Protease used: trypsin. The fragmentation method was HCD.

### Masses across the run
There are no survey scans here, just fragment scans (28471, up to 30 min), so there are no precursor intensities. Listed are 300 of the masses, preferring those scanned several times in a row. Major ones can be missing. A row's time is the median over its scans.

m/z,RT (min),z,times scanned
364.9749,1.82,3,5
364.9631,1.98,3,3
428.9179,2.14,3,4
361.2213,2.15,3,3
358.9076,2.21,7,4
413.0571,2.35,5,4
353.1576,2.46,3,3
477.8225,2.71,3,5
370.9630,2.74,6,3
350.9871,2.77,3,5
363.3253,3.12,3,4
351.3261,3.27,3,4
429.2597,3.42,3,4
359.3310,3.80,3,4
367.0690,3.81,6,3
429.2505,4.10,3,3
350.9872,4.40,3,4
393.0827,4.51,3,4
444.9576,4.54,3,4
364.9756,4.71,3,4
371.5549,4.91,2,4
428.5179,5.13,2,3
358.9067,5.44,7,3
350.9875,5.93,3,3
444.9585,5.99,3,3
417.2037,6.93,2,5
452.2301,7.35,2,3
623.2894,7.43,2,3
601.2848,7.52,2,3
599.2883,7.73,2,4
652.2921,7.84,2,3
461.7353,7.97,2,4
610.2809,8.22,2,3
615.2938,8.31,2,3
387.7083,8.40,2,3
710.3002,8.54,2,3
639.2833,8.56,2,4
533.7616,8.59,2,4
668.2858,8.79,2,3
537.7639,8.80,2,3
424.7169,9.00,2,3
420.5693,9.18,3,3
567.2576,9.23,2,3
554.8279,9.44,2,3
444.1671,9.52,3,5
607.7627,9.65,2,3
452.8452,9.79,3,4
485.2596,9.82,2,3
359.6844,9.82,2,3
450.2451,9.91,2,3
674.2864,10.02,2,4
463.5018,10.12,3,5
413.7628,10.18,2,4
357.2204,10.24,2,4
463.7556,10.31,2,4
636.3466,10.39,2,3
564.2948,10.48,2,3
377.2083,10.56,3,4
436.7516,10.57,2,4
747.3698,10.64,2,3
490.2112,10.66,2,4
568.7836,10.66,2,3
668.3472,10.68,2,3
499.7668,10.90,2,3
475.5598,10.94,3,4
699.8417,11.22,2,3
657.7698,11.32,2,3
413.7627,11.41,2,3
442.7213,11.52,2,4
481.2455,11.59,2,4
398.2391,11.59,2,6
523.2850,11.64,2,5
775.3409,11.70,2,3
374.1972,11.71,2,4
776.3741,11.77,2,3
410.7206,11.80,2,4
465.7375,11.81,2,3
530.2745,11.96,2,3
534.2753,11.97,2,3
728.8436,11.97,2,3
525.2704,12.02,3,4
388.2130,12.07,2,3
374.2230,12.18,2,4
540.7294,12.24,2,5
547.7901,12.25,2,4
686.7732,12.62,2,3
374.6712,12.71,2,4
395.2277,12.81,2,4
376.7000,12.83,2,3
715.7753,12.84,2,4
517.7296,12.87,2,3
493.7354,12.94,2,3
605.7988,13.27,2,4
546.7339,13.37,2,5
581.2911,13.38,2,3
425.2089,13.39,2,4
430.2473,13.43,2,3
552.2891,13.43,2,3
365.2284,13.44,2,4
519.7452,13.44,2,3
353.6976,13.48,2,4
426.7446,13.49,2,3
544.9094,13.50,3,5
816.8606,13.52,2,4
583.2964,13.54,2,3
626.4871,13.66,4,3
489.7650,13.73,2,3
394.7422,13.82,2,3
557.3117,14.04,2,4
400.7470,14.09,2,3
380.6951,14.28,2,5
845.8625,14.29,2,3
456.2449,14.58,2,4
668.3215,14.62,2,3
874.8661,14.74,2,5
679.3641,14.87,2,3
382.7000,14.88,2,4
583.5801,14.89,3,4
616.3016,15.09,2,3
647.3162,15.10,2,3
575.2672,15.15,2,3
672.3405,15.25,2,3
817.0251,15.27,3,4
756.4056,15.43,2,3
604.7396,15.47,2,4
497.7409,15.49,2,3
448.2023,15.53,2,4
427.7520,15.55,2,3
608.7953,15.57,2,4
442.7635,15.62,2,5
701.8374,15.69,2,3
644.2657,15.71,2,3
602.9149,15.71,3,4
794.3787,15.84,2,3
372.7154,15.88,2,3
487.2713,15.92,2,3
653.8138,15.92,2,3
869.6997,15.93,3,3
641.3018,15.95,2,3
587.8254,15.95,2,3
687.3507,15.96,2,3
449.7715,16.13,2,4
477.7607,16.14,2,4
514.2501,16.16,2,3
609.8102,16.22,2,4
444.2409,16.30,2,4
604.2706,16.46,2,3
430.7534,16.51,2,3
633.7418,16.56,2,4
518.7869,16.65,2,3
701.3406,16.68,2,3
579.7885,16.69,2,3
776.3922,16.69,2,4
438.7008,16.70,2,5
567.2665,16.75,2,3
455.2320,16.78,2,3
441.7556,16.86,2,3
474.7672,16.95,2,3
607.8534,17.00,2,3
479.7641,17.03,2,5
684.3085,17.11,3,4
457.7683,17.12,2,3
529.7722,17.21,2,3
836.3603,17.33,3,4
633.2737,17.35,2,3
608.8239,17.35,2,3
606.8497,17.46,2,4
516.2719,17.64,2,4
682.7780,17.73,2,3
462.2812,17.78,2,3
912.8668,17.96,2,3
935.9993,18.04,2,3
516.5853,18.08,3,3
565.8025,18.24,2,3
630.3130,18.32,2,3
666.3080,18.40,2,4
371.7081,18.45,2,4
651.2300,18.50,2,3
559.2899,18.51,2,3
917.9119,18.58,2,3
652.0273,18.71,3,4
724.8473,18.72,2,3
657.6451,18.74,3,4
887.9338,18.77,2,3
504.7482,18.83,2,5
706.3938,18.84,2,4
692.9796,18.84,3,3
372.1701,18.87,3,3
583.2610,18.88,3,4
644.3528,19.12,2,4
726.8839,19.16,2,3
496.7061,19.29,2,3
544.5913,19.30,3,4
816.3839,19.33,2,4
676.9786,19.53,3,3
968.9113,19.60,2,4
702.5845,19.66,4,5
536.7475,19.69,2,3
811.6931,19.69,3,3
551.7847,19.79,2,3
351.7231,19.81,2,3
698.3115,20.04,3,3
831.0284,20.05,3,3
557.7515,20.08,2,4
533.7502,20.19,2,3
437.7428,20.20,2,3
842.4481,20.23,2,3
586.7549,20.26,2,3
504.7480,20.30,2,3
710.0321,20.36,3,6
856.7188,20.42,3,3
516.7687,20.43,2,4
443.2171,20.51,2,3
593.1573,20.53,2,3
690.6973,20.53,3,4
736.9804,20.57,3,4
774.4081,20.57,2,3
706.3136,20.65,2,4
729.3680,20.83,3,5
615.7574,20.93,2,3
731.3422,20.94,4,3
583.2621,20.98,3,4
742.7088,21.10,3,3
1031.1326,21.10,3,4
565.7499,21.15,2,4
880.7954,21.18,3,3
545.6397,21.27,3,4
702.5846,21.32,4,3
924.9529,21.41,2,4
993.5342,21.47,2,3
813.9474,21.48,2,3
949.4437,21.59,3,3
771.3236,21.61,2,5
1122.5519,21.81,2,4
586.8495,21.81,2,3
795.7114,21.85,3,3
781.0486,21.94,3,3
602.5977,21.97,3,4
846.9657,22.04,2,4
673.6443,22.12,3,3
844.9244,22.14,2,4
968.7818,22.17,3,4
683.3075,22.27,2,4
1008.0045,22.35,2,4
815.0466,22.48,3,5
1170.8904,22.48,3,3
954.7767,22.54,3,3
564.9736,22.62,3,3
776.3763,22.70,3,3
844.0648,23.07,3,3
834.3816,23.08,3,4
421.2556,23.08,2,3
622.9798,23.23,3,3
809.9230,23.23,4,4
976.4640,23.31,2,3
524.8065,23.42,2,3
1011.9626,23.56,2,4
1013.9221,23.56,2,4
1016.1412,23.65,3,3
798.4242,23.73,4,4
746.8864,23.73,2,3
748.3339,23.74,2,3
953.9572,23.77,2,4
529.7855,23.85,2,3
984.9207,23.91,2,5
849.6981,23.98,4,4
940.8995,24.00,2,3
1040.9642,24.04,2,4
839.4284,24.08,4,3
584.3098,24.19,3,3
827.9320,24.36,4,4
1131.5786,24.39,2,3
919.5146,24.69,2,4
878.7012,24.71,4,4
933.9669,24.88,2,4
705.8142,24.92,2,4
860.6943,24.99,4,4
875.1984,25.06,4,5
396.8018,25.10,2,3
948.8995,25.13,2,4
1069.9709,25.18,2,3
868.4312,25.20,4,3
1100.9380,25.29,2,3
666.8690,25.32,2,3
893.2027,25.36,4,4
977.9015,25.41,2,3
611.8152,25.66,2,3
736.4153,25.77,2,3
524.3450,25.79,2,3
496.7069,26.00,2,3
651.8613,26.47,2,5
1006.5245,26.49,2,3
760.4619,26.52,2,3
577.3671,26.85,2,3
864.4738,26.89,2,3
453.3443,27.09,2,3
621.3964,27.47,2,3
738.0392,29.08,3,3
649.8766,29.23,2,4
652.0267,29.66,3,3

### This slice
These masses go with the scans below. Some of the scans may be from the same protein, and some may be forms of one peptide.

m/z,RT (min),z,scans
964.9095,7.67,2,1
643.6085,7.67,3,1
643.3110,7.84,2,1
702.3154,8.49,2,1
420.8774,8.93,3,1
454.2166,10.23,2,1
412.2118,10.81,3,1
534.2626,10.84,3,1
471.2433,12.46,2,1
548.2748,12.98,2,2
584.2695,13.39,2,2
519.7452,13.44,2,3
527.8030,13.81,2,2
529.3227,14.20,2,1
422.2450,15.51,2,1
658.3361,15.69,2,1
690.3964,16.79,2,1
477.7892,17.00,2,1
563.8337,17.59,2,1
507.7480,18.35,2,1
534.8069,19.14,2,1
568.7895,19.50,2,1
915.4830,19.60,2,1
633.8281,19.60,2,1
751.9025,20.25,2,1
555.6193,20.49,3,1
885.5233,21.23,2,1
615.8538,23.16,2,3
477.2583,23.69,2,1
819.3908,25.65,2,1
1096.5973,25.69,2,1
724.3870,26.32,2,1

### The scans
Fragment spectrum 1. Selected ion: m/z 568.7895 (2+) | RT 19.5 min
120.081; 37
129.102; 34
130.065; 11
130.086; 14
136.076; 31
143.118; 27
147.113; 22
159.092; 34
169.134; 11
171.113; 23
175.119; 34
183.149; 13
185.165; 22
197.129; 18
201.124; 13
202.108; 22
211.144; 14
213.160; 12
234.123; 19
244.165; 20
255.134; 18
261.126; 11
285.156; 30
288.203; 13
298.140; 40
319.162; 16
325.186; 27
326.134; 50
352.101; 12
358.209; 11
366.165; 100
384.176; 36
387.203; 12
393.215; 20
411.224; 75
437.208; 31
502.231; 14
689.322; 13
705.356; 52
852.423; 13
What each peak is: {"147.113": "y1 +K", "319.162": "y3 +N[+0.9840]G", "705.356": "y7", "852.423": "y8 +F", "171.113": "b2 +VA", "285.156": "b3 +N", "129.102": "y1-H2O", "130.086": "y1-NH3", "143.118": "a2", "387.203": "internal-PFAA", "502.231": "internal-PFAAN[+0.9840]", "120.081": "imm. F"}
Top hit: VANFPFAAN[+0.9840]GK
Certainty: high, 90%

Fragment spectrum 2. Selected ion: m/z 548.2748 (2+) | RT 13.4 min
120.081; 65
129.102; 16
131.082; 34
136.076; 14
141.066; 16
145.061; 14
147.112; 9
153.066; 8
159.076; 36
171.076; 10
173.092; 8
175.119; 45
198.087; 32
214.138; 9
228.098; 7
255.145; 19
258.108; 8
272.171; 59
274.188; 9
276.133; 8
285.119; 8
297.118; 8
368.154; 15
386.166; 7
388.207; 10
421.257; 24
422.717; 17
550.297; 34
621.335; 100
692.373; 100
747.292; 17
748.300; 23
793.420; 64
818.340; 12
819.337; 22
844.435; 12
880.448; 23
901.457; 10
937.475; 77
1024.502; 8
What each peak is: {"175.119": "y1 +R", "274.188": "y2 +V", "421.257": "y3 +F", "550.297": "y4 +E", "621.335": "y5 +A", "692.373": "y6 +A", "793.420": "y7 +T", "880.448": "y8 +S", "937.475": "y9 +G", "1024.502": "y10 +S", "159.076": "b2 +AS", "388.207": "y7-H2O 2+", "141.066": "b2-H2O", "198.087": "b3-H2O", "285.119": "b4-H2O", "386.166": "b5-H2O", "131.082": "a2", "145.061": "internal-SG", "173.092": "internal-TA", "120.081": "imm. F"}
Top hit: ASGSTAAEFVR
Certainty: very high, 99%

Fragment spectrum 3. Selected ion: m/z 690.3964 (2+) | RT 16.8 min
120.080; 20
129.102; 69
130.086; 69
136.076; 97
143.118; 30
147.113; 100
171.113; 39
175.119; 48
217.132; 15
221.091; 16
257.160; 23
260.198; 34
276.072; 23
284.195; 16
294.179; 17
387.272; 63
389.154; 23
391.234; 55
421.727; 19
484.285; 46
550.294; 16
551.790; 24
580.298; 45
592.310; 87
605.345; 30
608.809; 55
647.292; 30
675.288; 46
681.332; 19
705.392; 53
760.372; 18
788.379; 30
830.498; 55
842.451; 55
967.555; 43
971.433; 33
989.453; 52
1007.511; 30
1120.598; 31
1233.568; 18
What each peak is: {"147.113": "y1 +K", "260.198": "y2 +I", "830.498": "y8", "967.555": "y9 +H", "484.285": "y9 2+", "605.345": "y11 2+ +LE", "171.113": "b2 +AV", "284.195": "b3 +L", "550.294": "b5 +EH", "1007.511": "b10", "1120.598": "b11 +I", "129.102": "y1-H2O", "130.086": "y1-NH3", "143.118": "a2"}
Top hit: AVLEHGIETGIIK
Certainty: very high, 99%

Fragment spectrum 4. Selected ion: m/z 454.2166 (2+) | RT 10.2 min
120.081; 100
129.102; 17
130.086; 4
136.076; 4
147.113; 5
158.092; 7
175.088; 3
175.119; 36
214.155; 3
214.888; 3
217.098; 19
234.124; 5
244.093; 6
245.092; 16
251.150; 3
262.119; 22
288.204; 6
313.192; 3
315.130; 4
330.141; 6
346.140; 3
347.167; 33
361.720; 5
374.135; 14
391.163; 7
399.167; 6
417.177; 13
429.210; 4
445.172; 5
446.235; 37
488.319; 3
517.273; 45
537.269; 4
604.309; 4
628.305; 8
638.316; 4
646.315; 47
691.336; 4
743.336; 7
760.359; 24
What each peak is: {"175.119": "y1 +R", "347.167": "y3 +GD", "446.235": "y4 +V", "517.273": "y5 +A", "646.315": "y6 +E", "760.359": "y7 +N", "262.119": "b2 +FN", "391.163": "b3 +E", "158.092": "y1-NH3", "330.141": "y3-NH3", "429.210": "y4-NH3", "628.305": "y6-H2O", "743.336": "y7-NH3", "245.092": "b2-NH3", "374.135": "b3-NH3", "445.172": "b4-NH3", "234.124": "a2", "244.093": "internal-NE", "315.130": "internal-NEA", "120.081": "imm. F"}
Top hit: FNEAVGDR
Certainty: very high, 99%

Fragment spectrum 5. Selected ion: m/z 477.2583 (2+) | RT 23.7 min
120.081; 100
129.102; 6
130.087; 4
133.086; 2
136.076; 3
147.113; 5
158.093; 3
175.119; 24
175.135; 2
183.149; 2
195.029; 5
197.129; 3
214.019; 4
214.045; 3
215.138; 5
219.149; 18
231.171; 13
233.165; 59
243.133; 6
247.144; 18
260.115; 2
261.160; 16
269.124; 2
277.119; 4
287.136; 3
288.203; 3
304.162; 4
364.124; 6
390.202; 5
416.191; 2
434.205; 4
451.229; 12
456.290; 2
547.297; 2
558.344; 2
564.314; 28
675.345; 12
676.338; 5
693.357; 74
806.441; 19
What each peak is: {"175.119": "y1 +R", "304.162": "y2 +E", "451.229": "y3 +F", "564.314": "y4 +L", "693.357": "y5 +E", "806.441": "y6 +L", "261.160": "b2 +FL", "390.202": "b3 +E", "158.093": "y1-NH3", "287.136": "y2-NH3", "434.205": "y3-NH3", "675.345": "y5-H2O", "233.165": "a2", "215.138": "internal-LE-CO", "243.133": "internal-LE", "277.119": "internal-FE", "120.081": "imm. F"}
Top hit: FLELFER
Certainty: very high, 99%

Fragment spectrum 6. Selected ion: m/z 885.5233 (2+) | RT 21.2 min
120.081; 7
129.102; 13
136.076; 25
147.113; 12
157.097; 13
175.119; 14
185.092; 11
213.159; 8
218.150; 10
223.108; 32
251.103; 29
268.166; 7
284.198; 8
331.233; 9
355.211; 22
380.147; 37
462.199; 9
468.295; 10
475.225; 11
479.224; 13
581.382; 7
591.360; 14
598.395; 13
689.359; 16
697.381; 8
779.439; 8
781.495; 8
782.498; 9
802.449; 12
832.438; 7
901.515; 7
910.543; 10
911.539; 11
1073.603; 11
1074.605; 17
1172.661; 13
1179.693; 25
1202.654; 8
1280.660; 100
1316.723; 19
What each peak is: {"147.113": "y1 +K", "218.150": "y2 +A", "331.233": "y3 +L", "598.395": "y6 +PAV", "1179.693": "y11", "1316.723": "y12 +H", "779.439": "y15 2+ +AAV", "213.159": "b2 +VI", "284.198": "b3 +A", "591.360": "b6 +AVH", "1172.661": "b11", "129.102": "y1-H2O", "268.166": "internal-PGL"}
Top hit: VIAAVHPGLWQPAVLAK
Certainty: very high, 99%

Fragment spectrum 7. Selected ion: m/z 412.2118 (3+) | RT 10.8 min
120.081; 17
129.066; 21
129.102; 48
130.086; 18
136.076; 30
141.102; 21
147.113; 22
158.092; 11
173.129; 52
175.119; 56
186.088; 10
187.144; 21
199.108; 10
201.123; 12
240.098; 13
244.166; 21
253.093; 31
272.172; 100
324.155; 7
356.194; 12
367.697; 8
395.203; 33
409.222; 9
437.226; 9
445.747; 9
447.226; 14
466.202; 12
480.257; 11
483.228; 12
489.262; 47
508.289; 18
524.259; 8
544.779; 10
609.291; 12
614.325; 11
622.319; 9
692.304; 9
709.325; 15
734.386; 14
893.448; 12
What each peak is: {"175.119": "y1 +R", "395.203": "y3 +GY", "508.289": "y4 +L", "734.386": "y6 +PE", "367.697": "y6 2+", "445.747": "y7 2+ +R", "489.262": "y8 2+ +S", "158.092": "y1-NH3", "480.257": "y8-H2O 2+", "544.779": "y9-NH3 2+", "240.098": "b2-H2O", "483.228": "b4-H2O", "709.325": "b6-H2O", "136.076": "imm. Y"}
Top hit: EQSRPELGYR
Certainty: very high, 99%

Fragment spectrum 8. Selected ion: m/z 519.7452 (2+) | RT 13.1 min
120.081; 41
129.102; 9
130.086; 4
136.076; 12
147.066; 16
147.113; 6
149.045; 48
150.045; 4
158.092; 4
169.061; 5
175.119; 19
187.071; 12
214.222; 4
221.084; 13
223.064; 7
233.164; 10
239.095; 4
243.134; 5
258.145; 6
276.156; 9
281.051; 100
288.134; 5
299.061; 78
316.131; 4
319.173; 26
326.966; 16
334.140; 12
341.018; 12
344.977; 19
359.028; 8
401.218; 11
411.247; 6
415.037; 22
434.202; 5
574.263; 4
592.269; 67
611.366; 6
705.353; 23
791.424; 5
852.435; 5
What each peak is: {"175.119": "y1 +R", "319.173": "y3 +GS", "434.202": "y4 +D", "592.269": "y6 +AS", "705.353": "y7 +I", "187.071": "b2 +EG", "334.140": "b3 +F", "158.092": "y1-NH3", "574.263": "y6-H2O", "169.061": "b2-H2O", "316.131": "b3-H2O", "120.081": "imm. F"}
Top hit: EGFIASDGSR
Certainty: very high, 99%

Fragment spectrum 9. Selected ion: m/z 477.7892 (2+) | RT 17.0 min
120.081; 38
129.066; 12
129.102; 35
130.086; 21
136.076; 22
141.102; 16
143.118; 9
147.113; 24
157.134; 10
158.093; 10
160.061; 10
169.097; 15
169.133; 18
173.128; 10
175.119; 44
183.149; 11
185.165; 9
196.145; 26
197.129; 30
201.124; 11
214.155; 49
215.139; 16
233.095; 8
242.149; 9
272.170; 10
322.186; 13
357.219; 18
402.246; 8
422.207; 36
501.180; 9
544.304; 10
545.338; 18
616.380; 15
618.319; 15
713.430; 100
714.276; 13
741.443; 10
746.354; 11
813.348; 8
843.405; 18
What each peak is: {"175.119": "y1 +R", "545.338": "y5", "616.380": "y6 +A", "713.430": "y7 +P", "357.219": "y7 2+", "242.149": "b2 +LQ", "158.093": "y1-NH3", "214.155": "a2"}
Top hit: LQPASVALR
Certainty: moderate, 70%
Other possibilities: QIPASIGLR [very low, 5%]
More than one peptide fits the precursor and some of the fragments.

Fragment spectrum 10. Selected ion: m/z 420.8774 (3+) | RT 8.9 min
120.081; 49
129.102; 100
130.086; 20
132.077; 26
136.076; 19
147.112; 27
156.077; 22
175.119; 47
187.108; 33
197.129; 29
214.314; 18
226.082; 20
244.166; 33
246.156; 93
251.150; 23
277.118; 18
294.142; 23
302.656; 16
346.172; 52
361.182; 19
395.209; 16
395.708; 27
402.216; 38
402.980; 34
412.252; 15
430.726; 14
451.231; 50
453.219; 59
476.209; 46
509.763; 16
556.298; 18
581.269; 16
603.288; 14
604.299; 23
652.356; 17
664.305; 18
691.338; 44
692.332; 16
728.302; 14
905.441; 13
What each peak is: {"175.119": "y1 +R", "246.156": "y2 +A", "361.182": "y3 +D", "476.209": "y4 +D", "604.299": "y5 +K", "302.656": "y5 2+", "691.338": "y6 +S", "346.172": "y6 2+", "395.708": "y7 2+ +V", "905.441": "y8 +D", "453.219": "y8 2+", "509.763": "y9 2+ +I", "294.142": "y5-NH3 2+", "226.082": "b2-NH3", "187.108": "internal-VS"}
Top hit: NQIDVSKDDAR
Certainty: very high, 99%

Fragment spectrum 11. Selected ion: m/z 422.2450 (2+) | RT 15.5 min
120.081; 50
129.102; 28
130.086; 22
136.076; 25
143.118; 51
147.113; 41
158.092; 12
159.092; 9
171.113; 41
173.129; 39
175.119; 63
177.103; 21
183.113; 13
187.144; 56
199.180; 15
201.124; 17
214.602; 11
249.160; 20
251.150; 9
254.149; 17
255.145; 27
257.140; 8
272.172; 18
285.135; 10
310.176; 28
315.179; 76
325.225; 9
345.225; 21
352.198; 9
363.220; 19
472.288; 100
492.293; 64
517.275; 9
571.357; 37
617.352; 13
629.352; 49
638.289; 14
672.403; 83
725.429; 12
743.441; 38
What each peak is: {"175.119": "y1 +R", "345.225": "y3 +GI", "492.293": "y4 +F", "629.352": "y5 +H", "315.179": "y5 2+", "352.198": "b3 +TLH", "158.092": "y1-NH3", "187.144": "a2", "120.081": "imm. F"}
Top hit: TLHFGIR
Certainty: high, 90%

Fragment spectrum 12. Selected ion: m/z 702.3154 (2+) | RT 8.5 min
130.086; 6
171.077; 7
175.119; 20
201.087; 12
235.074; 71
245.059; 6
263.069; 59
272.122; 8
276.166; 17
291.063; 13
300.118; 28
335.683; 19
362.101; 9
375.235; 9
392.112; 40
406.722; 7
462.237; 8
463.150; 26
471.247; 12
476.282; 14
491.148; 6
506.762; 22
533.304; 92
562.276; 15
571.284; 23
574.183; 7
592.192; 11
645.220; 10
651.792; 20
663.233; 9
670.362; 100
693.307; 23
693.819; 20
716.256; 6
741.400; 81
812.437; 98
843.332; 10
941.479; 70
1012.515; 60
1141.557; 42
What each peak is: {"175.119": "y1 +R", "276.166": "y2 +T", "375.235": "y3 +V", "476.282": "y4 +T", "533.304": "y5 +G", "670.362": "y6 +H", "335.683": "y6 2+", "741.400": "y7 +A", "812.437": "y8 +A", "406.722": "y8 2+", "941.479": "y9 +E", "471.247": "y9 2+", "1012.515": "y10 +A", "506.762": "y10 2+", "1141.557": "y11 +E", "571.284": "y11 2+", "651.792": "y12 2+ +C[+58.0055]", "263.069": "b2 +TC[+58.0055]", "392.112": "b3 +E", "463.150": "b4 +A", "592.192": "b5 +E", "663.233": "b6 +A", "462.237": "y9-H2O 2+", "562.276": "y11-H2O 2+", "245.059": "b2-H2O", "574.183": "b5-H2O", "645.220": "b6-H2O", "716.256": "b7-H2O", "235.074": "a2", "693.307": "p-H2O 2+", "201.087": "internal-EA", "272.122": "internal-AEA", "291.063": "internal-C[+58.0055]E", "362.101": "internal-C[+58.0055]EA", "491.148": "internal-C[+58.0055]EAE"}
Top hit: TC[+58.0055]EAEAAHGTVTR
Certainty: high, 90%

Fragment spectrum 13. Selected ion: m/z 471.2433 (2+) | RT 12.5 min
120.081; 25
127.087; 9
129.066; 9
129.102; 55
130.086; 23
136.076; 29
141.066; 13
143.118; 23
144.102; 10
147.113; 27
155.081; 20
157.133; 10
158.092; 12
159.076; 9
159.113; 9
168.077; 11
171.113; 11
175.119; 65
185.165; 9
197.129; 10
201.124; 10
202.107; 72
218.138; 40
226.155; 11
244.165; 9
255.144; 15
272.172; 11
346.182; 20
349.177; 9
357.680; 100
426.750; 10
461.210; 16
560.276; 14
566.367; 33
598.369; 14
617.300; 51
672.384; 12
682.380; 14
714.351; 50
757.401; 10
What each peak is: {"175.119": "y1 +R", "346.182": "y3 +NG", "461.210": "y4 +D", "560.276": "y5 +V", "617.300": "y6 +G", "714.351": "y7 +P", "357.680": "y7 2+", "158.092": "y1-NH3"}
Top hit: GGLPGVDNGR
Certainty: very high, 99%

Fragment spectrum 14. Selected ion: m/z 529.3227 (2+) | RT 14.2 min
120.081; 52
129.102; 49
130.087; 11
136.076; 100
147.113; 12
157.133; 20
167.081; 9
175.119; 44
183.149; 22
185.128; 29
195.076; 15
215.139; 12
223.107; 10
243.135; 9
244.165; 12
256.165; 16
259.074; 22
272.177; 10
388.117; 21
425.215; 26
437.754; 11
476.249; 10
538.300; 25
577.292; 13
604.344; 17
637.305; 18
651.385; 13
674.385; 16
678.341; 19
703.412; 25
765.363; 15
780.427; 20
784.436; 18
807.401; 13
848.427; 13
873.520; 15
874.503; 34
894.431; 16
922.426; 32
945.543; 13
What each peak is: {"175.119": "y1 +R", "604.344": "y6", "703.412": "y7 +V", "873.520": "y9 +AV", "185.128": "b2 +IA", "256.165": "b3 +A", "157.133": "a2"}
Top hit: IAAVVATSVAR
Certainty: very high, 99%

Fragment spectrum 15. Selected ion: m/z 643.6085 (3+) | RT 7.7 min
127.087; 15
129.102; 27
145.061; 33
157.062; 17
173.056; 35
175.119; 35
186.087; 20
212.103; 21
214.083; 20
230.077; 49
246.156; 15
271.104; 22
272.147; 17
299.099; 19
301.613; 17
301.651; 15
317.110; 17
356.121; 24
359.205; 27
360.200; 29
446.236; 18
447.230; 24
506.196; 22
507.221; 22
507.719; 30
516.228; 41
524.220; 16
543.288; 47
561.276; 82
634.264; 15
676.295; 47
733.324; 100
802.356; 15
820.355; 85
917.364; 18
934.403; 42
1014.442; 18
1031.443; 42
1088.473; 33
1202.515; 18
What each peak is: {"175.119": "y1 +R", "246.156": "y2 +A", "360.200": "y3 +N", "447.230": "y4 +S", "561.276": "y5 +N", "676.295": "y6 +D", "733.324": "y7 +G", "820.355": "y8 +S", "934.403": "y9 +N", "1031.443": "y10 +P", "516.228": "y10 2+", "1088.473": "y11 +G", "1202.515": "y12 +N", "173.056": "b2 +DG", "230.077": "b3 +G", "317.110": "b4 +S", "917.364": "y9-NH3", "507.221": "y10-H2O 2+", "507.719": "y10-NH3 2+", "299.099": "b4-H2O", "356.121": "b5-H2O", "145.061": "a2", "186.087": "internal-GQ", "212.103": "internal-PN"}
Top hit: DGGSGPAGQNGPNSGDNSNAR
Certainty: very high, 99%

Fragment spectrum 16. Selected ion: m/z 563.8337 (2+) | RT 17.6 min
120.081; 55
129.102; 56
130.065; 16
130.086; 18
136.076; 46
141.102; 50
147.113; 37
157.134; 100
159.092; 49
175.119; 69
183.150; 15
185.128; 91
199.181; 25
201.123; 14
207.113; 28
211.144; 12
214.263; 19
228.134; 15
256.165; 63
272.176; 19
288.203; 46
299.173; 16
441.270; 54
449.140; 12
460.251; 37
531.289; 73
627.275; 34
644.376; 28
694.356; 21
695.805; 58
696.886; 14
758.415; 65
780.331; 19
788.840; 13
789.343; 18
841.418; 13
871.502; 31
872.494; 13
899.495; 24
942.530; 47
What each peak is: {"147.113": "y1 +K", "460.251": "y5", "531.289": "y6 +A", "644.376": "y7 +L", "758.415": "y8 +N", "871.502": "y9 +L", "942.530": "y10 +A", "185.128": "b2 +AL", "256.165": "b3 +A", "129.102": "y1-H2O", "130.086": "y1-NH3", "201.123": "y2-NH3", "157.134": "a2", "228.134": "internal-LN", "299.173": "internal-ALN"}
Top hit: ALALNLAGQGAK
Certainty: very high, 99%

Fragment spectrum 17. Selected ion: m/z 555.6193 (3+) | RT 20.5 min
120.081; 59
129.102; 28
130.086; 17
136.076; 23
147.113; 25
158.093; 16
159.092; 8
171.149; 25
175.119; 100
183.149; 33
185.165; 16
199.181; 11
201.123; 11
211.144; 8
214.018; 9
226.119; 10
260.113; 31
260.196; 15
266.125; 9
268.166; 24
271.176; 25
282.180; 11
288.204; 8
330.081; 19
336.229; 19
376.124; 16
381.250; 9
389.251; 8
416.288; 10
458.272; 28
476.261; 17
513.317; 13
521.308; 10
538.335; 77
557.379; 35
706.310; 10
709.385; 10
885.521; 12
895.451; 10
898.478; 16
What each peak is: {"147.113": "y1 +K", "260.196": "y2 +L", "416.288": "y4 +GV", "895.451": "y8", "211.144": "b2 +PI", "282.180": "b3 +A", "476.261": "b5 +GH", "129.102": "y1-H2O", "130.086": "y1-NH3", "183.149": "a2", "266.125": "internal-AGH", "120.081": "imm. F", "136.076": "imm. Y"}
Top hit: PIAGHFFSNYDGVLK
Certainty: very high, 99%

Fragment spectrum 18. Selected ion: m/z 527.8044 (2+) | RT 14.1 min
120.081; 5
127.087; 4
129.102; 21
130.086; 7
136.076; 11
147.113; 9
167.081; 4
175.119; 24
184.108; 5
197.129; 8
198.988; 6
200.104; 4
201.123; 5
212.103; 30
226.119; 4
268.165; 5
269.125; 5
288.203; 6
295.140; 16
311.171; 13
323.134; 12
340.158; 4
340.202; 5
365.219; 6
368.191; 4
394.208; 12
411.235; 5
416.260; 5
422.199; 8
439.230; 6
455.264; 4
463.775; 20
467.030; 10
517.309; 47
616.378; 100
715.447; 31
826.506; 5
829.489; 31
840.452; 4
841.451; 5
What each peak is: {"175.119": "y1 +R", "288.203": "y2 +I", "416.260": "y3 +Q", "517.309": "y4 +T", "616.378": "y5 +V", "715.447": "y6 +V", "829.489": "y7 +N", "463.775": "y8 2+ +P", "226.119": "b3 +AGP", "340.158": "b4 +N", "439.230": "b5 +V", "455.264": "y8-NH3 2+", "323.134": "b4-NH3", "422.199": "b5-NH3", "411.235": "a5", "184.108": "internal-PN-CO", "201.123": "internal-VT", "212.103": "internal-PN", "269.125": "internal-GPN", "311.171": "internal-PNV", "368.191": "internal-GPNV"}
Top hit: AGPNVVTQIR
Certainty: very high, 99%

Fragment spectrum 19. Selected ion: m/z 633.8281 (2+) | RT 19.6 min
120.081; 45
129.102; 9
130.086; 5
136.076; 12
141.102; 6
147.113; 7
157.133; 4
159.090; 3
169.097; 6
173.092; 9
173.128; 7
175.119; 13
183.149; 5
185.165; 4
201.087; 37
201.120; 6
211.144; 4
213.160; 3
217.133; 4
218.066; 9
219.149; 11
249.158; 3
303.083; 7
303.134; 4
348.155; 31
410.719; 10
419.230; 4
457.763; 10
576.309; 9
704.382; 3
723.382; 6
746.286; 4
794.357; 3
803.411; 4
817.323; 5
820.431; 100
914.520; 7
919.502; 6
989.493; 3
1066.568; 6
What each peak is: {"175.119": "y1 +R", "576.309": "y5", "723.382": "y6 +F", "820.431": "y7 +P", "410.719": "y7 2+", "919.502": "y8 +V", "1066.568": "y9 +F", "201.087": "b2 +AE", "348.155": "b3 +F", "803.411": "y7-NH3", "173.092": "a2", "120.081": "imm. F"}
Top hit: AEFVPFTAQTR
Certainty: very high, 99%

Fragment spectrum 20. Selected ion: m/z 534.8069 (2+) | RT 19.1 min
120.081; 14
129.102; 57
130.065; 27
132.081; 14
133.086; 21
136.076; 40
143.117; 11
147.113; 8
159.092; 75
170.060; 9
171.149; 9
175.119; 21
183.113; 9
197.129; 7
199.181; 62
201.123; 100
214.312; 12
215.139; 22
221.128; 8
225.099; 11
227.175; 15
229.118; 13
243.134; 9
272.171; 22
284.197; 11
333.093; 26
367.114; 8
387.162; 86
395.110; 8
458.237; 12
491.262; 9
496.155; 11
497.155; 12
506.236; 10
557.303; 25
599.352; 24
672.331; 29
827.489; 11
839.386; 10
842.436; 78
What each peak is: {"175.119": "y1 +R", "272.171": "y2 +P", "458.237": "y4 +GE", "557.303": "y5 +V", "672.331": "y6 +D", "842.436": "y8 +GI", "227.175": "b2 +LI", "284.197": "b3 +G", "199.181": "a2"}
Top hit: LIGIDVGEPR
Certainty: very high, 99%

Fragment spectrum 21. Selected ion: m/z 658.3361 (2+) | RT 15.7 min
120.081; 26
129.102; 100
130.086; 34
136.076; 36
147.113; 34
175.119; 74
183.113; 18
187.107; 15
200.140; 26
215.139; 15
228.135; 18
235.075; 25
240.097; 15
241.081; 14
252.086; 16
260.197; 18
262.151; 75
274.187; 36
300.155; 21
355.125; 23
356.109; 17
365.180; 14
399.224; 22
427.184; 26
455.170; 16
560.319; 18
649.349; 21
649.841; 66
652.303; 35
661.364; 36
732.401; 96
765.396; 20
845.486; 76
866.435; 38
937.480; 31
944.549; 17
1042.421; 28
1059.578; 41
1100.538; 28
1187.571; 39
What each peak is: {"175.119": "y1 +R", "262.151": "y2 +S", "652.303": "y6", "765.396": "y7 +I", "866.435": "y8 +T", "937.480": "y9 +A", "1100.538": "y10 +Y", "1187.571": "y11 +S", "120.081": "imm. F", "136.076": "imm. Y"}
Top hit: KSYATIFAGDSR
Certainty: very high, 99%

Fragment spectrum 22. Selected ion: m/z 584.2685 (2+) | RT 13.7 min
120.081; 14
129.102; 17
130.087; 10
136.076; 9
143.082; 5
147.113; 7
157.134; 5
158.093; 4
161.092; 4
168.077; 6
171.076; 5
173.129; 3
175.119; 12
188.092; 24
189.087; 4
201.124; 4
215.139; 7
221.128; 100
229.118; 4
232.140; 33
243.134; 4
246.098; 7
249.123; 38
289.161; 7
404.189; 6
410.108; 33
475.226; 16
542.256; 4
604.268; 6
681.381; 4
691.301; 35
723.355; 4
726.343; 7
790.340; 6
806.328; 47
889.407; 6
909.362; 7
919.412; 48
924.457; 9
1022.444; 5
What each peak is: {"175.119": "y1 +R", "232.140": "y2 +G", "404.189": "y4 +GN[+0.9840]", "475.226": "y5 +A", "604.268": "y6 +E", "691.301": "y7 +S", "806.328": "y8 +D", "919.412": "y9 +I", "249.123": "b2 +TF", "158.093": "y1-NH3", "221.128": "a2", "201.124": "internal-ID-CO", "229.118": "internal-ID", "120.081": "imm. F"}
Top hit: TFIDSEAGN[+0.9840]GR
Certainty: very high, 98%

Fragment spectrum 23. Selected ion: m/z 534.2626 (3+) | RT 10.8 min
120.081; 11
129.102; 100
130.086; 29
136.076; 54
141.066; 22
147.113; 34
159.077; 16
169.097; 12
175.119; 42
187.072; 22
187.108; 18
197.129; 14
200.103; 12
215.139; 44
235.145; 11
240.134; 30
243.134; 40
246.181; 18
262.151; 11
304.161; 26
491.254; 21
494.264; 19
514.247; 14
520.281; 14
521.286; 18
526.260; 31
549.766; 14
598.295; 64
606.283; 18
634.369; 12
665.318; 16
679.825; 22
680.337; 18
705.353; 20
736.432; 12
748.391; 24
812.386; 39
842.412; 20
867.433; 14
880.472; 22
What each peak is: {"175.119": "y1 +R", "491.254": "y4 +STQ", "606.283": "y5 +D", "705.353": "y6 +V", "842.412": "y7 +H", "514.247": "y9 2+ +GQ", "549.766": "y10 2+ +A", "598.295": "y11 2+ +P", "679.825": "y12 2+ +Y", "243.134": "b2 +IE", "215.139": "a2", "136.076": "imm. Y"}
Top hit: IEYPAGQHVDSTQR
Certainty: very high, 99%

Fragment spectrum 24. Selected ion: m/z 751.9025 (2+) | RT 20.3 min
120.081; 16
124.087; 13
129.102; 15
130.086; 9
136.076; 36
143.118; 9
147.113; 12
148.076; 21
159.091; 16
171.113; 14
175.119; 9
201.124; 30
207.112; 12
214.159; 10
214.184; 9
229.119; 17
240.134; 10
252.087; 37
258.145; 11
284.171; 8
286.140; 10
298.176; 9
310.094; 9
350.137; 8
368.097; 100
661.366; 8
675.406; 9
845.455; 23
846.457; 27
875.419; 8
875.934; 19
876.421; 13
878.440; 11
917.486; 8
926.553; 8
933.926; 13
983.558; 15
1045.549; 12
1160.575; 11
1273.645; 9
What each peak is: {"147.113": "y1 +K", "284.171": "y2 +H", "926.553": "y8", "983.558": "y9 +G", "171.113": "b2 +VA", "258.145": "b3 +S", "129.102": "y1-H2O", "130.086": "y1-NH3", "240.134": "b3-H2O", "143.118": "a2", "350.137": "internal-SFD", "120.081": "imm. F", "136.076": "imm. Y"}
Top hit: VASFDGPVAVYLHK
Certainty: high, 90%

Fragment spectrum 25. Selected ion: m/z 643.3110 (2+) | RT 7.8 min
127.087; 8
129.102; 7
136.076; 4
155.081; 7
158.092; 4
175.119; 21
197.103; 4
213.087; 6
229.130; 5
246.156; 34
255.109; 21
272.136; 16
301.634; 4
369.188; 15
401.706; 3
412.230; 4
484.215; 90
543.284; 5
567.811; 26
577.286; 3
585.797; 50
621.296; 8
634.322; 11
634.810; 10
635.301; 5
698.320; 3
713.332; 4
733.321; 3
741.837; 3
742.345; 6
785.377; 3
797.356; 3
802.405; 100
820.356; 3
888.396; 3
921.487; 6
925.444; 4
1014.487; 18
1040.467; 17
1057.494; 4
What each peak is: {"175.119": "y1 +R", "246.156": "y2 +A", "634.322": "y6", "802.405": "y8 +PA", "401.706": "y8 2+", "1014.487": "y10 +PD", "585.797": "y11 2+ +R", "272.136": "b2 +DR", "369.188": "b3 +P", "484.215": "b4 +D", "1040.467": "b10", "158.092": "y1-NH3", "229.130": "y2-NH3", "785.377": "y8-NH3", "577.286": "y11-NH3 2+", "255.109": "b2-NH3", "213.087": "internal-PD"}
Top hit: DRPDPATTGEAR
Certainty: very high, 99%

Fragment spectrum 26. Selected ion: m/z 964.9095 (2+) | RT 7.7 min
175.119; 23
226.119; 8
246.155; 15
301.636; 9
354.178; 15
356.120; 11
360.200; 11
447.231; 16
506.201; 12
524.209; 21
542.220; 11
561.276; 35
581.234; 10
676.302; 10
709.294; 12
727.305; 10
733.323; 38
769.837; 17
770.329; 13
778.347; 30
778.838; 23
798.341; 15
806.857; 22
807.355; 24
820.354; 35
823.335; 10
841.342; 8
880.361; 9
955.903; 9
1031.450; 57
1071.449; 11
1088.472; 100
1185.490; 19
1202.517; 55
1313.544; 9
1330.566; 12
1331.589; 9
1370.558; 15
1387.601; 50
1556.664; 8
The same neutral mass as scan 15, at another charge and at about the same time. The peaks in common include that scan's y4, y5, y6, y7, y8, y10, y11 and y12.
What each peak is: {"175.119": "y1 +R", "246.155": "y2 +A", "360.200": "y3 +N", "447.231": "y4 +S", "561.276": "y5 +N", "676.302": "y6 +D", "733.323": "y7 +G", "820.354": "y8 +S", "1031.450": "y10 +PN", "1088.472": "y11 +G", "1202.517": "y12 +N", "1330.566": "y13 +Q", "1387.601": "y14 +G", "778.347": "y16 2+ +PA", "806.857": "y17 2+ +G", "542.220": "b7", "727.305": "b9 +GQ", "841.342": "b10 +N", "1071.449": "y11-NH3", "1185.490": "y12-NH3", "1313.544": "y13-NH3", "1370.558": "y14-NH3", "769.837": "y16-NH3 2+", "798.341": "y17-NH3 2+", "356.120": "b5-H2O", "524.209": "b7-H2O", "581.234": "b8-H2O", "709.294": "b9-H2O", "823.335": "b10-H2O", "880.361": "b11-H2O", "955.903": "p-H2O 2+", "226.119": "internal-GPA", "354.178": "internal-PAGQ", "807.355": "y17 2+ 13C"}
Top hit: DGGSGPAGQNGPNSGDNSNAR
Certainty: very high, 99%

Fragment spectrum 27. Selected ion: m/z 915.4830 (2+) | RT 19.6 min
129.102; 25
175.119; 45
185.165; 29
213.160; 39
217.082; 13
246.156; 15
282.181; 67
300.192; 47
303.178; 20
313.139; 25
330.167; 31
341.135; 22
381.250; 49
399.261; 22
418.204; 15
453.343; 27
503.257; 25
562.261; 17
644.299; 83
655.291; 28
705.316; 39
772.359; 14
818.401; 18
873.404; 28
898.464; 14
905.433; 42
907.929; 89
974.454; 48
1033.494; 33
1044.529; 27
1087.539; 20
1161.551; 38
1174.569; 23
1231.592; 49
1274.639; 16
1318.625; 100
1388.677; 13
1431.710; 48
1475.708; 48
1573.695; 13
What each peak is: {"175.119": "y1 +R", "418.204": "y4 +GAD", "644.299": "y6 +PE", "772.359": "y7 +Q", "873.404": "y8 +T", "974.454": "y9 +T", "1087.539": "y10 +L", "1174.569": "y11 +S", "1231.592": "y12 +G", "1318.625": "y13 +S", "1431.710": "y14 +I", "213.160": "b2 +VL", "300.192": "b3 +S", "399.261": "b4 +V", "282.181": "b3-H2O", "381.250": "b4-H2O", "185.165": "a2"}
Top hit: VLSVISGSLTTQPEGADR
Certainty: very high, 99%

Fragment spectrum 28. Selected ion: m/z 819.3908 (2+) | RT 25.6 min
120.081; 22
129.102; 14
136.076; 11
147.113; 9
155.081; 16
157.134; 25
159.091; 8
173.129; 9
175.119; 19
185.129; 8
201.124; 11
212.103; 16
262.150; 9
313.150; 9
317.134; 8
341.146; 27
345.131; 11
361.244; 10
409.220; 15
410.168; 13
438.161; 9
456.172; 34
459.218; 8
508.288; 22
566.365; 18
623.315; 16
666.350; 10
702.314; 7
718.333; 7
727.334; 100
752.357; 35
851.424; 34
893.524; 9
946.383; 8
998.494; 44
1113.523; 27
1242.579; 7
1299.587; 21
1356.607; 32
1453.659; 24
What each peak is: {"175.119": "y1 +R", "262.150": "y2 +S", "409.220": "y3 +F", "508.288": "y4 +V", "623.315": "y5 +D", "752.357": "y6 +E", "851.424": "y7 +V", "998.494": "y8 +F", "1113.523": "y9 +D", "1299.587": "y11 +GE", "1356.607": "y12 +G", "1453.659": "y13 +P", "727.334": "y13 2+", "185.129": "b2 +AI", "718.333": "y13-H2O 2+", "157.134": "a2", "155.081": "internal-PG", "212.103": "internal-PGG", "341.146": "internal-PGGE", "456.172": "internal-PGGED", "120.081": "imm. F"}
Top hit: AIPGGEDFVEDVFSR
Certainty: very high, 99%

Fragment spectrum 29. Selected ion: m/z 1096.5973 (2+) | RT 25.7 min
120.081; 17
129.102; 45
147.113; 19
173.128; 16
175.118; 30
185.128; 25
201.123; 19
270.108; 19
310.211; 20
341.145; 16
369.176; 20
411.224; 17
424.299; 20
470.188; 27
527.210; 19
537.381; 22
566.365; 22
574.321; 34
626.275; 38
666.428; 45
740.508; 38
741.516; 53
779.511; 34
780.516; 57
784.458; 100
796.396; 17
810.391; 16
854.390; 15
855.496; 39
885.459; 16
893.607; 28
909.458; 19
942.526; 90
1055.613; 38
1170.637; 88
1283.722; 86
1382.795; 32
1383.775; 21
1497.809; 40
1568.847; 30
What each peak is: {"147.113": "y1 +K", "574.321": "y5", "784.458": "y7 +PI", "855.496": "y8 +A", "942.526": "y9 +S", "1055.613": "y10 +I", "1170.637": "y11 +D", "1283.722": "y12 +I", "1382.795": "y13 +V", "1497.809": "y14 +D", "1568.847": "y15 +A", "185.128": "b2 +IA", "810.391": "b9", "909.458": "b10 +V", "129.102": "y1-H2O", "173.128": "internal-IS-CO", "201.123": "internal-IS", "270.108": "internal-GPD", "341.145": "internal-GPDA", "369.176": "internal-VGPD", "411.224": "internal-PIAE", "470.188": "internal-PDAAD"}
Top hit: IAVGPDAADVIDISAPIAENIK
Certainty: very high, 99%

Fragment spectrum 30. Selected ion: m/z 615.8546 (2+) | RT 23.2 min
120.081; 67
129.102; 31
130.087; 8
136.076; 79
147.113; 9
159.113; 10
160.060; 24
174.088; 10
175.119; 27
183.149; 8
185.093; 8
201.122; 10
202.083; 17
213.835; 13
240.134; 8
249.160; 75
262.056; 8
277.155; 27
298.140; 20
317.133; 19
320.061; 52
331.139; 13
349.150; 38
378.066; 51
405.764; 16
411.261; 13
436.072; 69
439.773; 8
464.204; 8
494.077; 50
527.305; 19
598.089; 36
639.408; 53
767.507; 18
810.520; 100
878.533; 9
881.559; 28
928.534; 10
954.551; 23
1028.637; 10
What each peak is: {"175.119": "y1 +R", "810.520": "y8", "405.764": "y8 2+", "881.559": "y9 +A", "202.083": "b2 +NS", "349.150": "b3 +F", "331.139": "b3-H2O", "174.088": "a2", "120.081": "imm. F"}
Top hit: NSFAPGVLLGVR with an M+1 precursor
Certainty: moderate, 75%

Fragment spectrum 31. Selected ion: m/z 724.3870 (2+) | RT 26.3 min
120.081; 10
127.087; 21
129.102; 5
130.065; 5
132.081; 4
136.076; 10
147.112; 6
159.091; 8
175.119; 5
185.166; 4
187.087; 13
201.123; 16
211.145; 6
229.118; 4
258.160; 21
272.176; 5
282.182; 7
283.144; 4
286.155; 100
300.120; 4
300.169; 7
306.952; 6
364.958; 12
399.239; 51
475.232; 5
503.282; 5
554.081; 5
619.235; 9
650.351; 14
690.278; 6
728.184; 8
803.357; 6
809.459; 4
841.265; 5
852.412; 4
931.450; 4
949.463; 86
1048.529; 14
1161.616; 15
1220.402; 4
What each peak is: {"147.112": "y1 +K", "503.282": "y5", "650.351": "y6 +F", "852.412": "y8 +SD", "949.463": "y9 +P", "475.232": "y9 2+", "1048.529": "y10 +V", "1161.616": "y11 +L", "286.155": "b2 +VW", "399.239": "b3 +L", "129.102": "y1-H2O", "931.450": "y9-H2O", "258.160": "a2", "272.176": "internal-WL-CO", "300.120": "internal-PSD", "300.169": "internal-WL", "619.235": "internal-PSDFGD", "120.081": "imm. F", "159.091": "imm. W"}
Top hit: VWLVPSDFGDALK with an M+1 precursor
Certainty: very high, 99%

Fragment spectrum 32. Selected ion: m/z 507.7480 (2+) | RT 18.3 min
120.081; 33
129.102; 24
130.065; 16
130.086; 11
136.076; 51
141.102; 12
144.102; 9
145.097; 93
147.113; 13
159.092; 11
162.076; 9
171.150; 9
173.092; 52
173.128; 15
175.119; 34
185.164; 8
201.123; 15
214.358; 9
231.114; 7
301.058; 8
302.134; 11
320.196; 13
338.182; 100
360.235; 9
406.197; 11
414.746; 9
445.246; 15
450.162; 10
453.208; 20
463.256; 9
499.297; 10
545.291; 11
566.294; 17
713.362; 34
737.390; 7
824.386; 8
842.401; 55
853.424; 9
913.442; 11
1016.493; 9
What each peak is: {"175.119": "y1 +R", "338.182": "y2 +Y", "453.208": "y3 +D", "566.294": "y4 +L", "713.362": "y5 +F", "842.401": "y6 +E", "913.442": "y7 +A", "173.092": "b2 +TA", "302.134": "b3 +E", "824.386": "y6-H2O", "145.097": "a2", "120.081": "imm. F", "136.076": "imm. Y"}
Top hit: TAEFLDYR
Certainty: very high, 99%

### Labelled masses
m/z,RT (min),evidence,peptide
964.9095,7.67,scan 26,DGGSGPAGQNGPNSGDNSNAR
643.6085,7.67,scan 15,DGGSGPAGQNGPNSGDNSNAR
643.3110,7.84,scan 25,DRPDPATTGEAR
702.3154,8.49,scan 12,TC[+58.0055]EAEAAHGTVTR
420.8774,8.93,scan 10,NQIDVSKDDAR
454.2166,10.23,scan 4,FNEAVGDR
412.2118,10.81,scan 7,EQSRPELGYR
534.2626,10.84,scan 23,IEYPAGQHVDSTQR
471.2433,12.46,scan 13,GGLPGVDNGR
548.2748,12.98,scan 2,ASGSTAAEFVR
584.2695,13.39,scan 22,TFIDSEAGN[+0.9840]GR
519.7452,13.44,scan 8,EGFIASDGSR
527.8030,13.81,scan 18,AGPNVVTQIR
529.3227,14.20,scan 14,IAAVVATSVAR
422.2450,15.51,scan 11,TLHFGIR
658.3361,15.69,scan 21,KSYATIFAGDSR
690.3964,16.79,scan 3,AVLEHGIETGIIK
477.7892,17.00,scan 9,LQPASVALR (uncertain)
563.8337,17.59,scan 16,ALALNLAGQGAK
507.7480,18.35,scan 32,TAEFLDYR
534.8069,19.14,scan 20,LIGIDVGEPR
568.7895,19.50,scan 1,VANFPFAAN[+0.9840]GK
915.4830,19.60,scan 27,VLSVISGSLTTQPEGADR
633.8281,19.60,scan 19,AEFVPFTAQTR
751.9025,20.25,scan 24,VASFDGPVAVYLHK
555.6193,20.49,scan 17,PIAGHFFSNYDGVLK
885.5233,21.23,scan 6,VIAAVHPGLWQPAVLAK
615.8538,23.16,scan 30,NSFAPGVLLGVR with an M+1 precursor (uncertain)
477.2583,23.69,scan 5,FLELFER
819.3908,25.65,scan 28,AIPGGEDFVEDVFSR
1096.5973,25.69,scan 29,IAVGPDAADVIDISAPIAENIK
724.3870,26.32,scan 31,VWLVPSDFGDALK with an M+1 precursor